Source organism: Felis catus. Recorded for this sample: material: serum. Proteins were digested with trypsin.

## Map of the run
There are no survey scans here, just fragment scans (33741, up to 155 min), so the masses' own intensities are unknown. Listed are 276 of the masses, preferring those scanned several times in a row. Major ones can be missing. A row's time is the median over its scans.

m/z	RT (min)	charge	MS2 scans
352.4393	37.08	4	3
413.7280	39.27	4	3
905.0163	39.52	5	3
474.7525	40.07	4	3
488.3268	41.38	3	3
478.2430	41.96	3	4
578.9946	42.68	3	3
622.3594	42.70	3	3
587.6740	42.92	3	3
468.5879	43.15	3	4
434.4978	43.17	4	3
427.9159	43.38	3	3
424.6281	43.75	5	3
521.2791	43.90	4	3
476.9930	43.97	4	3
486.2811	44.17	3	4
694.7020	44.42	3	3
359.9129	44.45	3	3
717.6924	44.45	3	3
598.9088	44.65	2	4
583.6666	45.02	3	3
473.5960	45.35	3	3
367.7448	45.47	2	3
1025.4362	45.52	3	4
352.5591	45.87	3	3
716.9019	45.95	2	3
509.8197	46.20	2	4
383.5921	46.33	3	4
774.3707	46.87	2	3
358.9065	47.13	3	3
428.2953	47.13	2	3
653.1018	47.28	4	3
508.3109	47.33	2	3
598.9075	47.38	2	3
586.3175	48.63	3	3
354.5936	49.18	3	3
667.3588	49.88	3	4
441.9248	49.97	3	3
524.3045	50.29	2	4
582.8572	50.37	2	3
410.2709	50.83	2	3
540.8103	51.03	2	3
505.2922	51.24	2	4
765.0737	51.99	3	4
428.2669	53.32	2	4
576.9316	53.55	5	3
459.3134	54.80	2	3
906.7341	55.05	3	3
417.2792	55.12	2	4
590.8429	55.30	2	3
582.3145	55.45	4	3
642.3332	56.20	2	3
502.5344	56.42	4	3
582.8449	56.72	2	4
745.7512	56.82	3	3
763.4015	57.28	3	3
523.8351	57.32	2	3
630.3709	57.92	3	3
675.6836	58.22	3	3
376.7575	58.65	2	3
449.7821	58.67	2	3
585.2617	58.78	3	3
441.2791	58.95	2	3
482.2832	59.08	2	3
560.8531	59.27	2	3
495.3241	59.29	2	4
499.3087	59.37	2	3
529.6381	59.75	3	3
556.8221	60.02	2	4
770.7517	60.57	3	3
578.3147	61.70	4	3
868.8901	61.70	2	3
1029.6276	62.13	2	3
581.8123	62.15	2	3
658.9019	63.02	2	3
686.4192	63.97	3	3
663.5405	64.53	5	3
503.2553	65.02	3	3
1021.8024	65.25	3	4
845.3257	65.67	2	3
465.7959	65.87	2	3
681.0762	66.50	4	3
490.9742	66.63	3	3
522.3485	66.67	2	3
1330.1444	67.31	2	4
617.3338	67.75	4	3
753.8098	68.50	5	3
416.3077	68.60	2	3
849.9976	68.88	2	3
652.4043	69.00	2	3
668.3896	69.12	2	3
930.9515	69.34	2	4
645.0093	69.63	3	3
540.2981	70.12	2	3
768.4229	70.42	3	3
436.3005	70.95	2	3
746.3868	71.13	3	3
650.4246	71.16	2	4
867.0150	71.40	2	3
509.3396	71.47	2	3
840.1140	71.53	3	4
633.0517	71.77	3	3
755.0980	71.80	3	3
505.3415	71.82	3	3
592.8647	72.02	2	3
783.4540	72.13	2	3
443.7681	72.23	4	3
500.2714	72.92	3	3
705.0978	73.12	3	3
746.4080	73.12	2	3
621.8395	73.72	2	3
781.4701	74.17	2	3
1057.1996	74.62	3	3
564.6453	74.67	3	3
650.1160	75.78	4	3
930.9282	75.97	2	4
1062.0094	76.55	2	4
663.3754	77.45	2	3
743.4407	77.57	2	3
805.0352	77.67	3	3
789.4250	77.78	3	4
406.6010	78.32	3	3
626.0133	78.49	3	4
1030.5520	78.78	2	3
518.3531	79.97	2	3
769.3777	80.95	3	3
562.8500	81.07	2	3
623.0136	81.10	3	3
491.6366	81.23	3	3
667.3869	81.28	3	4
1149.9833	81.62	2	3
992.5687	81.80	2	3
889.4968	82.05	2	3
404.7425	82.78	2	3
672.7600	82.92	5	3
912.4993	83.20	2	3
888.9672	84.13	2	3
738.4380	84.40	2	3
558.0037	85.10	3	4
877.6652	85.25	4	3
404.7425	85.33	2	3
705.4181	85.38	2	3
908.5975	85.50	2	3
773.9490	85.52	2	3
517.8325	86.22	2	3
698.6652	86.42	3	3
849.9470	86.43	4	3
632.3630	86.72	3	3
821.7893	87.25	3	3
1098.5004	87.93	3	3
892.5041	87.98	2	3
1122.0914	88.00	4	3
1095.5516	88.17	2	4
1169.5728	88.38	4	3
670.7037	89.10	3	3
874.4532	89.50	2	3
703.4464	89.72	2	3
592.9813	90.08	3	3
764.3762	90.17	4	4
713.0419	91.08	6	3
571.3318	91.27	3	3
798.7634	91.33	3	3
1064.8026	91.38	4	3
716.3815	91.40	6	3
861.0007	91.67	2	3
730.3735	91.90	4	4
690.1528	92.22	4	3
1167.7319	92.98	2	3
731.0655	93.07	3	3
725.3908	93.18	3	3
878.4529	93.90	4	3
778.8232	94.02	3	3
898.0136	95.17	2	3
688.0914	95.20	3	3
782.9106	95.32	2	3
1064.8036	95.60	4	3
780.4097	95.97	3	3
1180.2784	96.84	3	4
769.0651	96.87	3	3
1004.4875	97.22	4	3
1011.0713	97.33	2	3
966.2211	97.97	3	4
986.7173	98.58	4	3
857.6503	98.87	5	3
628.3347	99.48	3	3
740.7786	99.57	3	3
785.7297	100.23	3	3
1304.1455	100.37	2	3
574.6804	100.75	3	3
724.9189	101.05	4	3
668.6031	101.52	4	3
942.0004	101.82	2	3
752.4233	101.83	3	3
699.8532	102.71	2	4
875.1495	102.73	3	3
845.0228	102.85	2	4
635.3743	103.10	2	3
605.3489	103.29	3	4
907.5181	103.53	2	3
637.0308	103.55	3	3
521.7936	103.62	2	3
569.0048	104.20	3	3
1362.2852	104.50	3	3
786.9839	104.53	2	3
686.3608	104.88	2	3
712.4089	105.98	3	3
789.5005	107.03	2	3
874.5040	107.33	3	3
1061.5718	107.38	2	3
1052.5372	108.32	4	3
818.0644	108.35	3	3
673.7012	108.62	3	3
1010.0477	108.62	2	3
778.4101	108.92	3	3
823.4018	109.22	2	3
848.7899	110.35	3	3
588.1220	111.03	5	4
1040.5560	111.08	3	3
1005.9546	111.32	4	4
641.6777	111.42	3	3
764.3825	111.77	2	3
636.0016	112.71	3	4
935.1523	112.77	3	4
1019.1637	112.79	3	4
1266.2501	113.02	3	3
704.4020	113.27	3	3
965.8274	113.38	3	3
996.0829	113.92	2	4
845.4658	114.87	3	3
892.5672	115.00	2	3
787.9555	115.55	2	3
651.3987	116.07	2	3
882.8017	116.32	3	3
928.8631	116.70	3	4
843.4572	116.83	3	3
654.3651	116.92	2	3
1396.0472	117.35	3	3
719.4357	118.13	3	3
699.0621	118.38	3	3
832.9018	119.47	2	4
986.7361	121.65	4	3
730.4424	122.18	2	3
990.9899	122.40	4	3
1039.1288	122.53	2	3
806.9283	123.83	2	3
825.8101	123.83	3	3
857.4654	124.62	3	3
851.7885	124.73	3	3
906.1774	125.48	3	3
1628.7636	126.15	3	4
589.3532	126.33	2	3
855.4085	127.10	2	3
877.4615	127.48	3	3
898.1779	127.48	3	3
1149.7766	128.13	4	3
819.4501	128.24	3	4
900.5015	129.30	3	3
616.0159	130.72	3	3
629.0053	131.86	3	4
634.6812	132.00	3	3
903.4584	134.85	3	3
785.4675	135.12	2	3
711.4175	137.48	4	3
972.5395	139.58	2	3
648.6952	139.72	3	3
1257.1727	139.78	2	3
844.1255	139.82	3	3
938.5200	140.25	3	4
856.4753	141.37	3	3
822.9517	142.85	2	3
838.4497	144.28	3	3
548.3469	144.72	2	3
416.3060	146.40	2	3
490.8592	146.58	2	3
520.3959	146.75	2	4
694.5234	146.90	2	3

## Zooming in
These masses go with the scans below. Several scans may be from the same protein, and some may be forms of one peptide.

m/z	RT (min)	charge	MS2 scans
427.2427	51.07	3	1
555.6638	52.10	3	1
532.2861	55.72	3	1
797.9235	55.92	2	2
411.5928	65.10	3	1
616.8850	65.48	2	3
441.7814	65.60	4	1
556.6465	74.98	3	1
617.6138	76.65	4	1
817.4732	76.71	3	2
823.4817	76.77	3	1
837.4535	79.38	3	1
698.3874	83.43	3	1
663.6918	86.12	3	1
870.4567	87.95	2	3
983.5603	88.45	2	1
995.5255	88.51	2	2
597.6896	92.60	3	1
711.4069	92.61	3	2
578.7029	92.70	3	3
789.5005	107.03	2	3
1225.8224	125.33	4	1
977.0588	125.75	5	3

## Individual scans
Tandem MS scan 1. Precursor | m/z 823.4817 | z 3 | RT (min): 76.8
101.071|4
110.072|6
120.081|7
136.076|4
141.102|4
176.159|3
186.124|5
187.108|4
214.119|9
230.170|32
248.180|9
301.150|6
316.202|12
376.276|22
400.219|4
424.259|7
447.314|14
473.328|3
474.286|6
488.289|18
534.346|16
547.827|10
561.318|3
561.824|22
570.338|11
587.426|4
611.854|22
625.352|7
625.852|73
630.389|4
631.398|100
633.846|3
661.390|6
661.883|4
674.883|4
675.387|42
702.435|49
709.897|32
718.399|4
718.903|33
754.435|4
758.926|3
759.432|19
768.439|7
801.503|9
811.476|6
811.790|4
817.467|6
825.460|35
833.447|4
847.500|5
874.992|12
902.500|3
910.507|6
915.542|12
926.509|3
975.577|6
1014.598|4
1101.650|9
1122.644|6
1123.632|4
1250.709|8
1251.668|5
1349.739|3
Assigned peaks:
ion	m/z
y1	376.276
y2	447.314
y3	534.346
b1	587.426
b3++	424.259
b4	975.577
b4++	488.289
b5	1122.644
b5++	561.824
b6	1250.709
b6++	625.852
b7++	675.387
b8++	718.903
b9++	768.439
b10++	825.460
b11++	874.992
b12++	910.507
b8-H2O++	709.897
b9-H2O++	759.432
internal-VN-CO	186.124
internal-VS	187.108
internal-VN	214.119
internal-SVN	301.150
internal-VSVN	400.219
imm. Q	101.071
imm. F	120.081
whole tag	230.170
Putative peptide: [+229.1629]-K[+229.1629]MEQFQVSVNVAP[+15.9949]SAK[+229.1629] picked at isotope +2 [high]
From: Inter-alpha-trypsin inhibitor heavy chain 4 (ITIH4, A0ABI7XZM6)

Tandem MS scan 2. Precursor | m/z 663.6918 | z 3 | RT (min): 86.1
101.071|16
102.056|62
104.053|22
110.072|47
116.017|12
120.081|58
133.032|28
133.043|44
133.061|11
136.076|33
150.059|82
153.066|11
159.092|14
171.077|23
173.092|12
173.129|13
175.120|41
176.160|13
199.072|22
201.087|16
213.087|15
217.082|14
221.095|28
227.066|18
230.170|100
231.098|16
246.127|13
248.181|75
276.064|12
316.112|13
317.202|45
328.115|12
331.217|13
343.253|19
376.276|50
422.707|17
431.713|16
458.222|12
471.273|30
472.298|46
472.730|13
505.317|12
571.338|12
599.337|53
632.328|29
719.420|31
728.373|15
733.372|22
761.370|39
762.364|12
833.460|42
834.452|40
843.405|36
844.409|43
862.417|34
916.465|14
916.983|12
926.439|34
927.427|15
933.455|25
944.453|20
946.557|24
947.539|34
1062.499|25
Assigned peaks:
ion	m/z
y1	175.120
y6	719.420
y7	833.460
y8	946.557
b1	317.202
b3	471.273
b4	599.337
b5	728.373
b6	843.405
b7	944.453
b7-H2O	926.439
b7-NH3	927.427
a4	571.338
imm. Q	101.071
imm. E	102.056
imm. F	120.081
whole tag	230.170
Putative peptide: [+229.1629]-SPGQEDTVLNGNFIIR [very high]
From: Inter-alpha-trypsin inhibitor heavy chain 4 (ITIH4, A0ABI7XZM6)

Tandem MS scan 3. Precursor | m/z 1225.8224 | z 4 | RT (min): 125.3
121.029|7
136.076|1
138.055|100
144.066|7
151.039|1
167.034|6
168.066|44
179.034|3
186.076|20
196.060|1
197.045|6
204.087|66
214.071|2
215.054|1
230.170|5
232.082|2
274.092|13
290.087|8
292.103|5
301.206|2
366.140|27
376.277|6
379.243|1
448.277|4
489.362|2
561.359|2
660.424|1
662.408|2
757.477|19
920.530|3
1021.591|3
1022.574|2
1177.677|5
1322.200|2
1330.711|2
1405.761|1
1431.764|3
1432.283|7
Assigned peaks: no assignments
Putative peptide: unassigned

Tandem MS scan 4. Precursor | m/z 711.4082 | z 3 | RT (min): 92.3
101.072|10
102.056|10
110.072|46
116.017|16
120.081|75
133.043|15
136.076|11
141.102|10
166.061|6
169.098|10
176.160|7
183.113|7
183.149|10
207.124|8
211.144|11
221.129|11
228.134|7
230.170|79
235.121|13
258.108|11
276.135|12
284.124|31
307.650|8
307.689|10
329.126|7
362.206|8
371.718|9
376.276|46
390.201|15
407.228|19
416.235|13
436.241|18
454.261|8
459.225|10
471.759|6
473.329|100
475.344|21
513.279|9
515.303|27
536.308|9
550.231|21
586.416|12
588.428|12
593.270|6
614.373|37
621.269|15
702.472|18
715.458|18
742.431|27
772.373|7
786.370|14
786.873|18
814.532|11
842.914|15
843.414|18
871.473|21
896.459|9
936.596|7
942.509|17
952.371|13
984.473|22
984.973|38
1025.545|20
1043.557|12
Assigned peaks:
ion	m/z
y1	376.276
y2	473.329
y3	586.416
y4	715.458
y5	814.532
b2	416.235
b3	515.303
b4	614.373
b5	742.431
b6	871.473
b7	942.509
b8	1043.557
b8-H2O	1025.545
imm. Q	101.072
imm. E	102.056
imm. F	120.081
whole tag	230.170
Putative peptide: [+229.1629]-ADVVQEATFQVELPK[+229.1629] [very high]
From: Inter-alpha-trypsin inhibitor heavy chain 4 (ITIH4, A0ABI7XZM6)

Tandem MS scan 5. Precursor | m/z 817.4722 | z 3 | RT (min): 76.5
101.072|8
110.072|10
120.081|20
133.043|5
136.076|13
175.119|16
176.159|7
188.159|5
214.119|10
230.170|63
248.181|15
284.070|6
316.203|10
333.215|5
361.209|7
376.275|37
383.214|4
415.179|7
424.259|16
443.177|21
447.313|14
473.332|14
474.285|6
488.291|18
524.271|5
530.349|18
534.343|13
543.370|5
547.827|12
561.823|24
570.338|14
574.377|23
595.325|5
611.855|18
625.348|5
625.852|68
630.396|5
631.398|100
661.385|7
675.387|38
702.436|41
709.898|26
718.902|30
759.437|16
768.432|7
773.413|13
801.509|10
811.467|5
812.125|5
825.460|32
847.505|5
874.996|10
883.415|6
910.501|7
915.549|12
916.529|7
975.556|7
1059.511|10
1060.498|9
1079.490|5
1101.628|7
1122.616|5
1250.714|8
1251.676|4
Assigned peaks:
ion	m/z
y1	376.275
y2	447.313
y3	534.343
y4	631.398
y4++	316.203
y5	702.436
y6	801.509
y7	915.549
y9	1101.628
b3	847.505
b3++	424.259
b4	975.556
b4++	488.291
b5++	561.823
b6	1250.714
b6++	625.852
b7++	675.387
b8++	718.902
b9++	768.432
b10++	825.460
b11++	874.996
b12++	910.501
b8-H2O++	709.898
b9-H2O++	759.437
parent-H2O+++	811.467
internal-VN	214.119
imm. Q	101.072
imm. F	120.081
whole tag	230.170
Putative peptide: [+229.1629]-K[+229.1629]MEQFQVSVNVAPSAK[+229.1629] [very high]
From: Inter-alpha-trypsin inhibitor heavy chain 4 (ITIH4, A0ABI7XZM6)

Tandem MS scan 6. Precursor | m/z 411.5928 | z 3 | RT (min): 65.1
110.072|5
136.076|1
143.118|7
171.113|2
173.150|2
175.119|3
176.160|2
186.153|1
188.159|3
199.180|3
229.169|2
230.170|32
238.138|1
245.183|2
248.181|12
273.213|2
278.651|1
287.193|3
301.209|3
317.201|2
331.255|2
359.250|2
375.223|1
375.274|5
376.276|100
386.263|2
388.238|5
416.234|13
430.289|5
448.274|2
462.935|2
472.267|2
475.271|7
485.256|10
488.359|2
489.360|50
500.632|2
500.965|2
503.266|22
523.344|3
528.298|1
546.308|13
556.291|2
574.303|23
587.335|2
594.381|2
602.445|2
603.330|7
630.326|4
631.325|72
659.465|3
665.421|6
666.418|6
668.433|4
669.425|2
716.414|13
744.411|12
Assigned peaks:
ion	m/z
y1	376.276
y2	489.360
y2++	245.183
y3	602.445
y4	659.465
b1	287.193
b2	416.234
b3	503.266
b4	574.303
b5	631.325
b6	744.411
y1-NH3	359.250
b3-H2O	485.256
b4-H2O	556.291
a2	388.238
a3	475.271
a4	546.308
a5	603.330
a6	716.414
internal-GL-CO	143.118
internal-GL	171.113
whole tag	230.170
Putative peptide: [+229.1629]-GESAGLIK[+229.1629] [very high]
From: Inter-alpha-trypsin inhibitor heavy chain 4 (ITIH4, A0ABI7XZM6)

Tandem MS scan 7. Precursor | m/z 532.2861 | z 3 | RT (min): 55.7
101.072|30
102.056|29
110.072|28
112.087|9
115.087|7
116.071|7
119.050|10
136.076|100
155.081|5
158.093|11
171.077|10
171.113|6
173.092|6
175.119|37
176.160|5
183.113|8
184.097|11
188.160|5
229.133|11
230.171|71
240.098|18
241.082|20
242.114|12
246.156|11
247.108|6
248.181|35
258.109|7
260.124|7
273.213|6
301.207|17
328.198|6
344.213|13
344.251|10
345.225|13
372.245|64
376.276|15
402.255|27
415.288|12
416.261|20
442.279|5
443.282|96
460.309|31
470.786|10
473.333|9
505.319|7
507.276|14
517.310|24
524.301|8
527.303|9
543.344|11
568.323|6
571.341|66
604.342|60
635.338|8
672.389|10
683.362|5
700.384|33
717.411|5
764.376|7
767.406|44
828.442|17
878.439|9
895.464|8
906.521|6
Assigned peaks:
ion	m/z
y1	175.119
y2	246.156
y3	345.225
y4	416.261
y5	517.310
y6	604.342
y7	767.406
y8	895.464
b1	301.207
b2	372.245
b3	443.282
b4	571.341
b5	700.384
b6	828.442
y1-NH3	158.093
y2-NH3	229.133
y3-NH3	328.198
y8-NH3	878.439
b5-NH3	683.362
a1	273.213
a2	344.251
a3	415.288
a4	543.344
a5	672.389
internal-TA-H2O	155.081
internal-AV	171.113
internal-TA	173.092
internal-QE-H2O	240.098
internal-STA-H2O	242.114
internal-QE	258.109
internal-STA	260.124
imm. Q	101.072
imm. E	102.056
imm. R-NH3	112.087
imm. Y	136.076
whole tag	230.171
Putative peptide: [+229.1629]-AAAQEQYSTAVAR [very high]
From: Inter-alpha-trypsin inhibitor heavy chain 4 (ITIH4, A0ABI7XZM6)

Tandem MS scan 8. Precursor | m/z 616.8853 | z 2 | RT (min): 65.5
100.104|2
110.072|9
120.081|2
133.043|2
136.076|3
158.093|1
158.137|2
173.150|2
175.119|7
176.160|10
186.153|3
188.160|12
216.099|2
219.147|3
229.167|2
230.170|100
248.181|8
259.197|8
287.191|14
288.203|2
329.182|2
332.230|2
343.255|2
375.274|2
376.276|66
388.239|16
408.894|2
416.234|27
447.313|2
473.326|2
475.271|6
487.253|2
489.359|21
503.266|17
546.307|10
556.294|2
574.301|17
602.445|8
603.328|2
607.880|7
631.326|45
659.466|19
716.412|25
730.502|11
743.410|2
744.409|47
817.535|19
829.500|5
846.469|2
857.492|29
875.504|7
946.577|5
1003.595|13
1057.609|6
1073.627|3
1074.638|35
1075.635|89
The same neutral mass as scan 6, in a different charge state and at about the same time. Shared peaks include scan 6's b3, b4, b5, b6, y1, y2, y3 and y4.
Assigned peaks:
ion	m/z
y1	376.276
y2	489.359
y3	602.445
y4	659.466
y5	730.502
y6	817.535
y7	946.577
b1	287.191
b2	416.234
b3	503.266
b4	574.301
b5	631.326
b6	744.409
b7	857.492
b4-H2O	556.294
a1	259.197
a2	388.239
a3	475.271
a4	546.307
a5	603.328
a6	716.412
a7	829.500
parent-H2O++	607.880
internal-SAG	216.099
internal-SAGL	329.182
whole tag	230.170
Putative peptide: [+229.1629]-GESAGLIK[+229.1629] [very high]
From: Inter-alpha-trypsin inhibitor heavy chain 4 (ITIH4, A0ABI7XZM6)

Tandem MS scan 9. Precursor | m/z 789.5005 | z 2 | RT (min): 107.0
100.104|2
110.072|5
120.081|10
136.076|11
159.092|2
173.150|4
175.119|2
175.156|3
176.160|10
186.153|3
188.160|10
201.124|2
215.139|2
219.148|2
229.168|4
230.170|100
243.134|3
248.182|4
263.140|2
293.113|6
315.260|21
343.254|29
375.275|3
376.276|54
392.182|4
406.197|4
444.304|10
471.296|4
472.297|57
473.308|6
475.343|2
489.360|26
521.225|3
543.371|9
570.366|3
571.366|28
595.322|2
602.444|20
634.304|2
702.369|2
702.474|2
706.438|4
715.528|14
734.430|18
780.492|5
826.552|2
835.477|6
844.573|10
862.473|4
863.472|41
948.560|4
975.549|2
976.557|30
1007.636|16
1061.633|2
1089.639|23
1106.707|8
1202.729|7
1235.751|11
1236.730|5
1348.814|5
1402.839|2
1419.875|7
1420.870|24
Assigned peaks:
ion	m/z
y1	376.276
y2	489.360
y3	602.444
y4	715.528
y5	844.573
y6	1007.636
y7	1106.707
y8	1235.751
b1	343.254
b2	472.297
b3	571.366
b4	734.430
b5	863.472
b6	976.557
b7	1089.639
b8	1202.729
a1	315.260
a2	444.304
a3	543.371
a4	706.438
a5	835.477
a6	948.560
parent-H2O++	780.492
internal-EL-CO	215.139
internal-EL	243.134
internal-VY	263.140
internal-YE	293.113
internal-EVY	392.182
internal-YEL	406.197
internal-EVYE	521.225
imm. Y	136.076
whole tag	230.170
Putative peptide: [+229.1629]-LEVYELLLK[+229.1629] [very high]
From: Inter-alpha-trypsin inhibitor heavy chain 4 (ITIH4, A0ABI7XZM6)

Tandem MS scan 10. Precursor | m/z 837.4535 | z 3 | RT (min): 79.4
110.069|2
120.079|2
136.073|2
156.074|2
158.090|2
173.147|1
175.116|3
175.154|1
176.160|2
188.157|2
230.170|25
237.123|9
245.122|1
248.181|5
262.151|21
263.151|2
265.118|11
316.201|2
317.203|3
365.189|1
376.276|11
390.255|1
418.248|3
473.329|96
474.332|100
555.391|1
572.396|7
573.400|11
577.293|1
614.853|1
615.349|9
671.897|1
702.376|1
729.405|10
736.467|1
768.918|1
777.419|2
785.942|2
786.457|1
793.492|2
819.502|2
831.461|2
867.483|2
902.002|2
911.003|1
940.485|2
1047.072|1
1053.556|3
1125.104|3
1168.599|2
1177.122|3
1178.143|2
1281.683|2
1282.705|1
Assigned peaks:
ion	m/z
y1	175.116
y2	262.151
y5	577.293
y7	777.419
y8	940.485
y9	1053.556
y10	1168.599
y11	1281.683
y16++	1047.072
b1	317.203
b2	418.248
b7++	615.349
b8++	671.897
b9++	729.405
b10++	785.942
b11++	867.483
b12++	911.003
b16++	1125.104
y1-NH3	158.090
y2-NH3	245.122
b12-H2O++	902.002
a2	390.255
parent-H2O+++	831.461
imm. Y	136.073
whole tag	230.170
Putative peptide: [+229.1629]-STPQK[+229.1629]NDIDIYSLTVDSR [very high]
From: Inter-alpha-trypsin inhibitor heavy chain 4 (ITIH4, A0ABI7XZM6)

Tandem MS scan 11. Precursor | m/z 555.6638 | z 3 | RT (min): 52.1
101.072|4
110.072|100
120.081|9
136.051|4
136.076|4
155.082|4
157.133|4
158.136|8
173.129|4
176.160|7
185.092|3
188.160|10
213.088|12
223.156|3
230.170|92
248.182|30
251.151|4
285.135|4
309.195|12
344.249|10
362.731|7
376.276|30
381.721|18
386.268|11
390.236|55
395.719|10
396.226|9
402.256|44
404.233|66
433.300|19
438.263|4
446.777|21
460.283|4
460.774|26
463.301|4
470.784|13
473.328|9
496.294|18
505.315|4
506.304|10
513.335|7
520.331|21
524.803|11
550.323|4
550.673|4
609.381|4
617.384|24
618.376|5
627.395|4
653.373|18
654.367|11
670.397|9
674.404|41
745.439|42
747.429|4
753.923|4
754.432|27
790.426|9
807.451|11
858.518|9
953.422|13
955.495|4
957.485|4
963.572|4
Assigned peaks:
ion	m/z
y1	376.276
y2	433.300
y3	520.331
y4	617.384
y4++	309.195
y5	674.404
y6	745.439
y7	858.518
b1	386.268
b3	670.397
b4	807.451
b4++	404.233
b5++	460.774
b6++	496.294
b7++	524.803
b2-H2O	505.315
b2-NH3	506.304
b3-NH3	653.373
b4-NH3	790.426
b4-NH3++	395.719
internal-GP	155.082
internal-PS	185.092
internal-HL-CO	223.156
internal-HL	251.151
internal-HF	285.135
imm. H	110.072
imm. F	120.081
whole tag	230.170
Putative peptide: [+229.1629]-RHFHLAGPSGK[+229.1629] [very high]
From: a variant or close relative of Inter-alpha-trypsin inhibitor heavy chain 4 (ITIH4, A0ABI7XZM6)

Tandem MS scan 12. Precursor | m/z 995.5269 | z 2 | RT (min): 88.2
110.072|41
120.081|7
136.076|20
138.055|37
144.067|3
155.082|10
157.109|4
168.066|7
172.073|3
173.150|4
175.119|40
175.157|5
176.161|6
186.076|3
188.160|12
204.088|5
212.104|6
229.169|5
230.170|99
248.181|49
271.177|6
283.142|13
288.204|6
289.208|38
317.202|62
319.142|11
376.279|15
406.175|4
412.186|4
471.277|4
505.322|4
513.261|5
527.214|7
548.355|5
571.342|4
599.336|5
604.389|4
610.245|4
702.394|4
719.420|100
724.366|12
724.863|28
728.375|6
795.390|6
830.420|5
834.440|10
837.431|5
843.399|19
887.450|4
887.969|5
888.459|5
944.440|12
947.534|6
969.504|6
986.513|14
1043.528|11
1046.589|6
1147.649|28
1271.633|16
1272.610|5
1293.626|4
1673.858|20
Relative to scan 2, the neutral mass is about 0.99 Da heavier. Shared peaks include that scan's b1, b3, b4, b5, b6, b7, y1 and y6. Moved by the same mass: scan 2's y7 to 834.440, y8 to 947.534.
Assigned peaks:
ion	m/z
y1	175.119
y2	288.204
y4	548.355
y6	719.420
y7	834.440
y8	947.534
y9	1046.589
y10	1147.649
y15	1673.858
y15++	837.431
b1	317.202
b3	471.277
b4	599.336
b5	728.375
b6	843.399
b7	944.440
b8	1043.528
b10	1271.633
y1-H2O	157.109
y2-NH3	271.177
y6-NH3	702.394
a1	289.208
a4	571.342
parent-H2O++	986.513
internal-PG	155.082
internal-GN	172.073
internal-PGQ	283.142
internal-GNF	319.142
internal-PGQE	412.186
imm. F	120.081
whole tag	230.170
Putative peptide: [+229.1629]-SPGQEDTVLN[+0.9840]GNFIIR [very high]
From: Inter-alpha-trypsin inhibitor heavy chain 4 (ITIH4, A0ABI7XZM6)

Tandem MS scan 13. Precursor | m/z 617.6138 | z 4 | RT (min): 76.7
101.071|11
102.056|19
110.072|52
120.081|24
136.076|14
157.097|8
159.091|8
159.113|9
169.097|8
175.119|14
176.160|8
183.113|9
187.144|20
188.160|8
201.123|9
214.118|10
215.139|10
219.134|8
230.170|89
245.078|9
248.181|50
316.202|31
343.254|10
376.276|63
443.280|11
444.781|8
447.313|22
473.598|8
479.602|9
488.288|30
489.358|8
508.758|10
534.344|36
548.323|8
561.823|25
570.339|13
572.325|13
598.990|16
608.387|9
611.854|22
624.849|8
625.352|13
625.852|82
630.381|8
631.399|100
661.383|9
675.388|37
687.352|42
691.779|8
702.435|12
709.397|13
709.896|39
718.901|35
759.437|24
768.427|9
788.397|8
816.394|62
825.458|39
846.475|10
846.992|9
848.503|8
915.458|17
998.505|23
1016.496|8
Assigned peaks:
ion	m/z
y1	376.276
y2	447.313
y3	534.344
b4++	488.288
b5++	561.823
b6++	625.852
b7++	675.388
b8++	718.901
b10++	825.458
b8-H2O++	709.896
b9-H2O++	759.437
imm. Q	101.071
imm. E	102.056
imm. F	120.081
whole tag	230.170
Putative peptide: [+229.1629]-K[+229.1629]MEQFQVSVNVAP[+15.9949]SAK[+229.1629] picked at isotope +1 [low]
From: Inter-alpha-trypsin inhibitor heavy chain 4 (ITIH4, A0ABI7XZM6), if the peptide is right

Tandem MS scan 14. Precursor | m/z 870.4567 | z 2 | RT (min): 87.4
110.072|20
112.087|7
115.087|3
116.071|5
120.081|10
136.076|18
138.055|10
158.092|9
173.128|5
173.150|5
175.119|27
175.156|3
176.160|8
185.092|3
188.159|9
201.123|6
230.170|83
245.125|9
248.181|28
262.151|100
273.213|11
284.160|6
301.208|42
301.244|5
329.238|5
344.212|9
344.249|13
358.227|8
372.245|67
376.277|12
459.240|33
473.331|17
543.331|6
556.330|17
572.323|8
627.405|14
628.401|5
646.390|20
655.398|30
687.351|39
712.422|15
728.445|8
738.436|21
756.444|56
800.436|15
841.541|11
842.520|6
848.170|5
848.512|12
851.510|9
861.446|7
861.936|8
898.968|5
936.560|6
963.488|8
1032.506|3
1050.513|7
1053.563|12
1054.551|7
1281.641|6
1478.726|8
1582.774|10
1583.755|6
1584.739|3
Compared with scan 10, the neutral mass is about 770.44 Da lighter. Recurring here: scan 10's y1, y2 and y9.
Assigned peaks:
ion	m/z
y1	175.119
y2	262.151
y9	1053.563
b1	344.212
b2	459.240
b3	572.323
b4	687.351
b5	800.436
y1-NH3	158.092
y2-NH3	245.125
parent-H2O++	861.446
parent-NH3++	861.936
imm. R-NH3	112.087
imm. Y	136.076
whole tag	230.170
Putative peptide: [+229.1629]-NDIDIYSLTVDSR [very high]
From: Inter-alpha-trypsin inhibitor heavy chain 4 (ITIH4, A0ABI7XZM6)

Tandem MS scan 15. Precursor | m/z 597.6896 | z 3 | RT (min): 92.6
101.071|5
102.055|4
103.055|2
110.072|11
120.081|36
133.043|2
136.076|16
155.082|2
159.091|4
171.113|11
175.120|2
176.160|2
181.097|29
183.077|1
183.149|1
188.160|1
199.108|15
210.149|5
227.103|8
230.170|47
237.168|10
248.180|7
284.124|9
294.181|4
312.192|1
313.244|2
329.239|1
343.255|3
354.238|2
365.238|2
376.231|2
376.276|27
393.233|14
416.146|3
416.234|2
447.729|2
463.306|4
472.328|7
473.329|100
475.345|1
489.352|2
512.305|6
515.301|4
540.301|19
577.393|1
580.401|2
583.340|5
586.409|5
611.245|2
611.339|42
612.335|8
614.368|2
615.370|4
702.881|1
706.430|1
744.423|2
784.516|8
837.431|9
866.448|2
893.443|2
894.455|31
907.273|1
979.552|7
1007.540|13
Assigned peaks:
ion	m/z
y1	376.276
y2	473.329
y2++	237.168
y3	586.409
y5	784.516
b1	393.233
b2	540.301
b3	611.339
b5	837.431
b6	894.455
b7	1007.540
a1	365.238
a2	512.305
a3	583.340
a7	979.552
internal-GL	171.113
internal-PT-H2O	181.097
internal-PT	199.108
internal-PE	227.103
internal-PEG	284.124
internal-LPT-H2O	294.181
internal-LPT	312.192
imm. E	102.055
imm. F	120.081
imm. Y	136.076
whole tag	230.170
Putative peptide: [+229.1629]-YFAPEGLPTIPK[+229.1629] [very high]
From: Inter-alpha-trypsin inhibitor heavy chain 4 (ITIH4, A0ABI7XZM6)

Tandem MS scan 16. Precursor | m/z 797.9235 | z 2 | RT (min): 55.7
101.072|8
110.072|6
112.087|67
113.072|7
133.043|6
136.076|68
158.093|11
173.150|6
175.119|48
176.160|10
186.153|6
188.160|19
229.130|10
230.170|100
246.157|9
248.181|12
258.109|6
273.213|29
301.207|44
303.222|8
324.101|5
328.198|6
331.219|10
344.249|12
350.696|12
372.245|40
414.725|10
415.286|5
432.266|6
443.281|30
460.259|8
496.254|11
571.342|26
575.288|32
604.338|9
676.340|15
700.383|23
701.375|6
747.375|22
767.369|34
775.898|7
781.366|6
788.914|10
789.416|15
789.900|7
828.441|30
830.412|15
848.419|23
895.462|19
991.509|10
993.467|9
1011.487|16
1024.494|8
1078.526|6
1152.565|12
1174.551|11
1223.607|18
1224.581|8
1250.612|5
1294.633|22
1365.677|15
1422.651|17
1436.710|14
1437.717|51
Same neutral mass as scan 7, at another charge and at about the same time. The peaks in common include scan 7's b3, b4, b5, b6, y1, y2, y6 and y8.
Assigned peaks:
ion	m/z
y1	175.119
y2	246.157
y6	604.338
y8	895.462
y9	1024.494
y10	1152.565
y11	1223.607
y12	1294.633
b1	301.207
b2	372.245
b3	443.281
b4	571.342
b5	700.383
b6	828.441
b7	991.509
b8	1078.526
b10	1250.612
y1-NH3	158.093
y2-NH3	229.130
y3-NH3	328.198
a1	273.213
a2	344.249
a3	415.286
parent-H2O++	788.914
parent-NH3++	789.416
internal-QE	258.109
imm. Q	101.072
imm. R-NH3	112.087
imm. Y	136.076
whole tag	230.170
Putative peptide: [+229.1629]-AAAQEQYSTAVAR [very high]
From: Inter-alpha-trypsin inhibitor heavy chain 4 (ITIH4, A0ABI7XZM6)

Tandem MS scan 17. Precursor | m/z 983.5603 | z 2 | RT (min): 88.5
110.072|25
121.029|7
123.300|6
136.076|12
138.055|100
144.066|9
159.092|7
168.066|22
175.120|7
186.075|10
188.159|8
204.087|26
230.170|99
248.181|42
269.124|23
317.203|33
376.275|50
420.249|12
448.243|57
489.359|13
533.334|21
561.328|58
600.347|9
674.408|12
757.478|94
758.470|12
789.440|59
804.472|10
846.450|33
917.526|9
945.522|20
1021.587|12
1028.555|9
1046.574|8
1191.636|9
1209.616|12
Assigned peaks:
ion	m/z
y1	376.275
y2	489.359
y5	757.478
y7	1021.587
b1	317.203
b2	448.243
b3	561.328
b4	674.408
b5	789.440
b6	846.450
b7	945.522
b8	1046.574
b9	1209.616
b8-H2O	1028.555
b9-H2O	1191.636
a2	420.249
a3	533.334
a7	917.526
internal-PGN	269.124
imm. Y	136.076
whole tag	230.170
Putative peptide: [+229.1629]-SMIIDGVTYPGNIK[+229.1629] [very high]
From: Inter-alpha-trypsin inhibitor heavy chain 4 (ITIH4, A0ABI7XZM6)

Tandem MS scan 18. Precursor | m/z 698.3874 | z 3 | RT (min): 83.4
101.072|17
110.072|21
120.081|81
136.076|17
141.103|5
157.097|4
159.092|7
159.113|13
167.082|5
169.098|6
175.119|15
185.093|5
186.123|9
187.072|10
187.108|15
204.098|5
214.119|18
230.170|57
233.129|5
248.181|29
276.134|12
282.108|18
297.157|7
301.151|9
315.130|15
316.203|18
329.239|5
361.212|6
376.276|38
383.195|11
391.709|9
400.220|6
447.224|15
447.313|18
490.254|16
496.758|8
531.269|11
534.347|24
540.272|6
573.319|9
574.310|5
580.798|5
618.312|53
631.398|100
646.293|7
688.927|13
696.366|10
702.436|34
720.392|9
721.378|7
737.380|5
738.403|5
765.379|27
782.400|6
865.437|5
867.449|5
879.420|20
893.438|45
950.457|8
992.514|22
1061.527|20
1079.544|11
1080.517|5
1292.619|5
Against scan 5, this peptide measures about 357.25 Da lighter. Shared peaks include that scan's y1, y2, y3, y4, y4++ and y5. Shifted by that mass: scan 5's b3 to 490.254 (b2 here), b4 to 618.312 (b3 here).
Assigned peaks:
ion	m/z
y1	376.276
y2	447.313
y3	534.347
y4	631.398
y4++	316.203
y5	702.436
b1	361.212
b2	490.254
b3	618.312
b4	765.379
b5	893.438
b6	992.514
b7	1079.544
b7-H2O	1061.527
internal-AP-CO	141.103
internal-PS-CO	157.097
internal-VS-CO	159.113
internal-PS-H2O	167.082
internal-AP	169.098
internal-PS	185.093
internal-VN-CO	186.123
internal-VS	187.108
internal-VN	214.119
internal-QF	276.134
internal-SVN	301.151
internal-VSVN	400.220
imm. Q	101.072
imm. F	120.081
whole tag	230.170
Putative peptide: [+229.1629]-MEQFQVSVNVAPSAK[+229.1629] [very high]
From: Inter-alpha-trypsin inhibitor heavy chain 4 (ITIH4, A0ABI7XZM6)

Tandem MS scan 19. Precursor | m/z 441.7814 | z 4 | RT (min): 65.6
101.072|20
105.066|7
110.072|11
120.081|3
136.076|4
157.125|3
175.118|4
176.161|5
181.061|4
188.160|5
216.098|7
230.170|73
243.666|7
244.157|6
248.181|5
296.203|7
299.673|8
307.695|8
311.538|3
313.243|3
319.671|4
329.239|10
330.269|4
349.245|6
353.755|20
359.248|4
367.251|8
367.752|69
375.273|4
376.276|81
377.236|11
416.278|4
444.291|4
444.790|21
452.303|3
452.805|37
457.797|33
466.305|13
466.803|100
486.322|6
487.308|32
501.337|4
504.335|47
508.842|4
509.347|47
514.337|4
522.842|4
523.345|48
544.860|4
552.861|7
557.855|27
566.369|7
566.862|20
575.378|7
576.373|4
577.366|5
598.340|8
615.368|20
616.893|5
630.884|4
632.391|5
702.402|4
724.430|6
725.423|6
Assigned peaks:
ion	m/z
y1	376.276
y2	504.335
y3	632.391
b1	377.236
b2++	367.752
b3++	416.278
b4++	466.803
b5++	523.345
b6++	566.862
b7++	630.884
y1-NH3	359.248
y2-H2O	486.322
y2-NH3	487.308
y2-NH3++	244.157
y3-NH3	615.368
y4-NH3	702.402
b4-H2O++	457.797
b5-H2O++	514.337
b6-H2O++	557.855
a1	349.245
internal-SQ	216.098
imm. Q	101.072
imm. F	120.081
whole tag	230.170
Putative peptide: [+229.1629]-FK[+229.1629]PTLSQQK[+229.1629] [very high]
From: Inter-alpha-trypsin inhibitor heavy chain 4 (ITIH4, A0ABI7XZM6)

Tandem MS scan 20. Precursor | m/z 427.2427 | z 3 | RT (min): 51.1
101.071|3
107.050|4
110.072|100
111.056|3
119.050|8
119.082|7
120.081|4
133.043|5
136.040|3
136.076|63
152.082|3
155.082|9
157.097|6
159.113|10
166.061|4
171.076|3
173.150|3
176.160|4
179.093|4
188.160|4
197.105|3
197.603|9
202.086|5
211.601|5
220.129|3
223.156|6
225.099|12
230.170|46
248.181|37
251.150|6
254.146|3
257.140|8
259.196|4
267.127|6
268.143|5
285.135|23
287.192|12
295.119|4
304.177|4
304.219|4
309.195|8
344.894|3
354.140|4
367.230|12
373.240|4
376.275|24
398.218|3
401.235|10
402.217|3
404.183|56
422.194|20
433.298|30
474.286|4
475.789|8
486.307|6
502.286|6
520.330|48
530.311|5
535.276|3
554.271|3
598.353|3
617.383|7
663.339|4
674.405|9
Against scan 11, the neutral mass is about 385.26 Da lighter. The peaks in common include scan 11's y1, y2, y3, y4, y4++ and y5. Shifted by that mass, divided by the ion's charge: that scan's b3 to 285.135 (b2 here), b4 to 422.194 (b3 here), b4++ to 211.601 (b3++ here), b5++ to 268.143 (b4++ here).
Assigned peaks:
ion	m/z
y1	376.275
y2	433.298
y3	520.330
y4	617.383
y4++	309.195
y5	674.405
b2	285.135
b3	422.194
b3++	211.601
b4	535.276
b4++	268.143
b6	663.339
b2-H2O	267.127
b3-H2O	404.183
a2	257.140
internal-GP	155.082
internal-HL-CO	223.156
internal-HL	251.150
internal-FHL	398.218
imm. H	110.072
imm. F	120.081
whole tag	230.170
Putative peptide: HFHLAGPSGK[+229.1629] [very high]
From: a variant or close relative of Inter-alpha-trypsin inhibitor heavy chain 4 (ITIH4, A0ABI7XZM6)

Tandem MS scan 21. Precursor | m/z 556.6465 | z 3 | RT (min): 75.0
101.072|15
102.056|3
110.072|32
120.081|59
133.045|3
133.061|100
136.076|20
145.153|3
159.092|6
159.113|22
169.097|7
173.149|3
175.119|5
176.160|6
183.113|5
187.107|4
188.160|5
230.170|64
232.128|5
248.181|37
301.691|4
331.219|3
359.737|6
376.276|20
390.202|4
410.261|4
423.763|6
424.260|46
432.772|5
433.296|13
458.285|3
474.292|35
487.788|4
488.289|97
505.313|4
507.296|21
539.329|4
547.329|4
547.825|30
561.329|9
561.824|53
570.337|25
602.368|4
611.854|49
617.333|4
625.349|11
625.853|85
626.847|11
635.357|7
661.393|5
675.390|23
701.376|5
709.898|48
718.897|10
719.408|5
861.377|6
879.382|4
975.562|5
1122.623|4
Relative to scan 5, this peptide measures about 782.48 Da lighter. Recurring here: that scan's b3++, b4, b4++, b5++, b6++, b7++ and b8++.
Assigned peaks:
ion	m/z
y1	133.061
y2	232.128
b2++	359.737
b3++	424.260
b4	975.562
b4++	488.289
b5	1122.623
b5++	561.824
b6++	625.853
b7++	675.390
b8++	718.897
b6-NH3++	617.333
b8-H2O++	709.898
internal-VS-CO	159.113
internal-VS-H2O	169.097
internal-VS	187.107
imm. Q	101.072
imm. E	102.056
imm. F	120.081
whole tag	230.170
Putative peptide: [+229.1629]-K[+229.1629]MEQFQVSVN [very high]
From: Inter-alpha-trypsin inhibitor heavy chain 4 (ITIH4, A0ABI7XZM6)

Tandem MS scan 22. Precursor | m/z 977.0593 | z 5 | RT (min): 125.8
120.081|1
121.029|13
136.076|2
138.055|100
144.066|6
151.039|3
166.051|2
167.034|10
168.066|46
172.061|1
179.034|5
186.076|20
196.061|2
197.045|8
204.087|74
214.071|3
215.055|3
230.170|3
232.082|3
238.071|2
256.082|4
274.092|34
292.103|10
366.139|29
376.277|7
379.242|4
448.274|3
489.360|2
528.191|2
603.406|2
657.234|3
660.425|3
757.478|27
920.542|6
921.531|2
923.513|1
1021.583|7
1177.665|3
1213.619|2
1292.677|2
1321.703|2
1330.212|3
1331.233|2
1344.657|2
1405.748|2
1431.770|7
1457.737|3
Assigned peaks:
ion	m/z
y1	376.277
y2	489.360
y3	603.406
y4	660.425
y5	757.478
y5++	379.242
y6	920.542
y7	1021.583
y9	1177.665
b2	448.274
b6	923.513
HexNAc fragment	138.055
HexNAc fragment	144.066
HexNAc-2H2O	168.066
HexNAc-H2O	186.076
HexNAc	204.087
NeuAc-H2O	274.092
NeuAc	292.103
HexHexNAc	366.139
Hex2HexNAc	528.191
HexHexNAcNeuAc	657.234
Y0++	1330.212
Y1++	1431.770
imm. F	120.081
imm. Y	136.076
whole tag	230.170
Putative peptide: [+229.1629]-AFITNFSMIIDGVTYPGNIK[+229.1629] plus an N-glycan near 2222 Da; its composition is open [high]
From: Inter-alpha-trypsin inhibitor heavy chain 4 (ITIH4, A0ABI7XZM6)

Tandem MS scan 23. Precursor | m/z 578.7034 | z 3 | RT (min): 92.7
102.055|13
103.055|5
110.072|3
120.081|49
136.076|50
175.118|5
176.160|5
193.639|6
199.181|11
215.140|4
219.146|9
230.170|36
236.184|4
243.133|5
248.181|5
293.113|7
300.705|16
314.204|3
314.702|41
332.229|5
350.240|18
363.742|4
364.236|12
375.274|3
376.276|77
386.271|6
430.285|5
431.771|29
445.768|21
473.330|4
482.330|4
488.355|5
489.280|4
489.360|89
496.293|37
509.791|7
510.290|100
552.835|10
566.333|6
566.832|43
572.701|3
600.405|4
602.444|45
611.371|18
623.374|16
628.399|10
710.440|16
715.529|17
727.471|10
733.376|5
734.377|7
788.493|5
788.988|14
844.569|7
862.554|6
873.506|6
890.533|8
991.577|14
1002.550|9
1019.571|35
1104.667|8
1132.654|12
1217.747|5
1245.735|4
Relative to scan 9, this peptide measures about 156.10 Da heavier. The peaks in common include scan 9's y1, y2, y3, y4 and y5. Shifted by that mass: that scan's b2 to 628.399 (b3 here), b3 to 727.471 (b4 here), b4 to 890.533 (b5 here), b5 to 1019.571 (b6 here), b6 to 1132.654 (b7 here).
Assigned peaks:
ion	m/z
y1	376.276
y2	489.360
y3	602.444
y4	715.529
y5	844.569
b1	386.271
b1++	193.639
b3	628.399
b3++	314.702
b4	727.471
b4++	364.236
b5	890.533
b5++	445.768
b6	1019.571
b6++	510.290
b7	1132.654
b7++	566.832
b8	1245.735
b8++	623.374
b2-NH3	482.330
b3-NH3	611.371
b4-NH3	710.440
b5-NH3	873.506
b6-NH3	1002.550
a3	600.405
a6	991.577
a7	1104.667
a8	1217.747
parent-H2O+++	572.701
internal-LE-CO	215.140
internal-LE	243.133
internal-YE	293.113
imm. E	102.055
imm. Y	136.076
whole tag	230.170
Putative peptide: [+229.1629]-RLEVYELLLK[+229.1629] [very high]
From: Inter-alpha-trypsin inhibitor heavy chain 4 (ITIH4, A0ABI7XZM6)

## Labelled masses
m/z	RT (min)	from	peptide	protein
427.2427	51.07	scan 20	HFHLAGPSGK[+229.1629]	a variant or close relative of ITIH4
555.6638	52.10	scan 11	[+229.1629]-RHFHLAGPSGK[+229.1629]	a variant or close relative of ITIH4
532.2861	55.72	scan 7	[+229.1629]-AAAQEQYSTAVAR	ITIH4
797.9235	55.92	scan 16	[+229.1629]-AAAQEQYSTAVAR	ITIH4
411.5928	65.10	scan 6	[+229.1629]-GESAGLIK[+229.1629]	ITIH4
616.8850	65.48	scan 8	[+229.1629]-GESAGLIK[+229.1629]	ITIH4
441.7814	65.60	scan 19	[+229.1629]-FK[+229.1629]PTLSQQK[+229.1629]	ITIH4
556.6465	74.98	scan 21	[+229.1629]-K[+229.1629]MEQFQVSVN	ITIH4
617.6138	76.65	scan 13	[+229.1629]-K[+229.1629]MEQFQVSVNVAP[+15.9949]SAK[+229.1629] picked at isotope +1 (only a guess)	ITIH4, if the peptide is right
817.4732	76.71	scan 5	[+229.1629]-K[+229.1629]MEQFQVSVNVAPSAK[+229.1629]	ITIH4
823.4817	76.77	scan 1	[+229.1629]-K[+229.1629]MEQFQVSVNVAP[+15.9949]SAK[+229.1629] picked at isotope +2	ITIH4
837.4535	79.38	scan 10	[+229.1629]-STPQK[+229.1629]NDIDIYSLTVDSR	ITIH4
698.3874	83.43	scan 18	[+229.1629]-MEQFQVSVNVAPSAK[+229.1629]	ITIH4
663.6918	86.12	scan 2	[+229.1629]-SPGQEDTVLNGNFIIR	ITIH4
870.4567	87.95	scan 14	[+229.1629]-NDIDIYSLTVDSR	ITIH4
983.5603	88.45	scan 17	[+229.1629]-SMIIDGVTYPGNIK[+229.1629]	ITIH4
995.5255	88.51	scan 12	[+229.1629]-SPGQEDTVLN[+0.9840]GNFIIR	ITIH4
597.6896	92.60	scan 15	[+229.1629]-YFAPEGLPTIPK[+229.1629]	ITIH4
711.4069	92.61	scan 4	[+229.1629]-ADVVQEATFQVELPK[+229.1629]	ITIH4
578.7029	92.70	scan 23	[+229.1629]-RLEVYELLLK[+229.1629]	ITIH4
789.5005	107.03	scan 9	[+229.1629]-LEVYELLLK[+229.1629]	ITIH4
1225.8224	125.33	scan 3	unknown	-
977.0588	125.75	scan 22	[+229.1629]-AFITNFSMIIDGVTYPGNIK[+229.1629] plus an N-glycan near 2222 Da; its composition is open	ITIH4

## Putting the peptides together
- Scans 1, 2, 4, 5, 6, 7, 8, 9, 10, 11, 12, 14, 15, 16, 17, 18, 19, 20, 21, 22 and 23: 17 peptides of Inter-alpha-trypsin inhibitor heavy chain 4 (ITIH4, A0ABI7XZM6) or of its close relatives. Scan 13 may belong here too.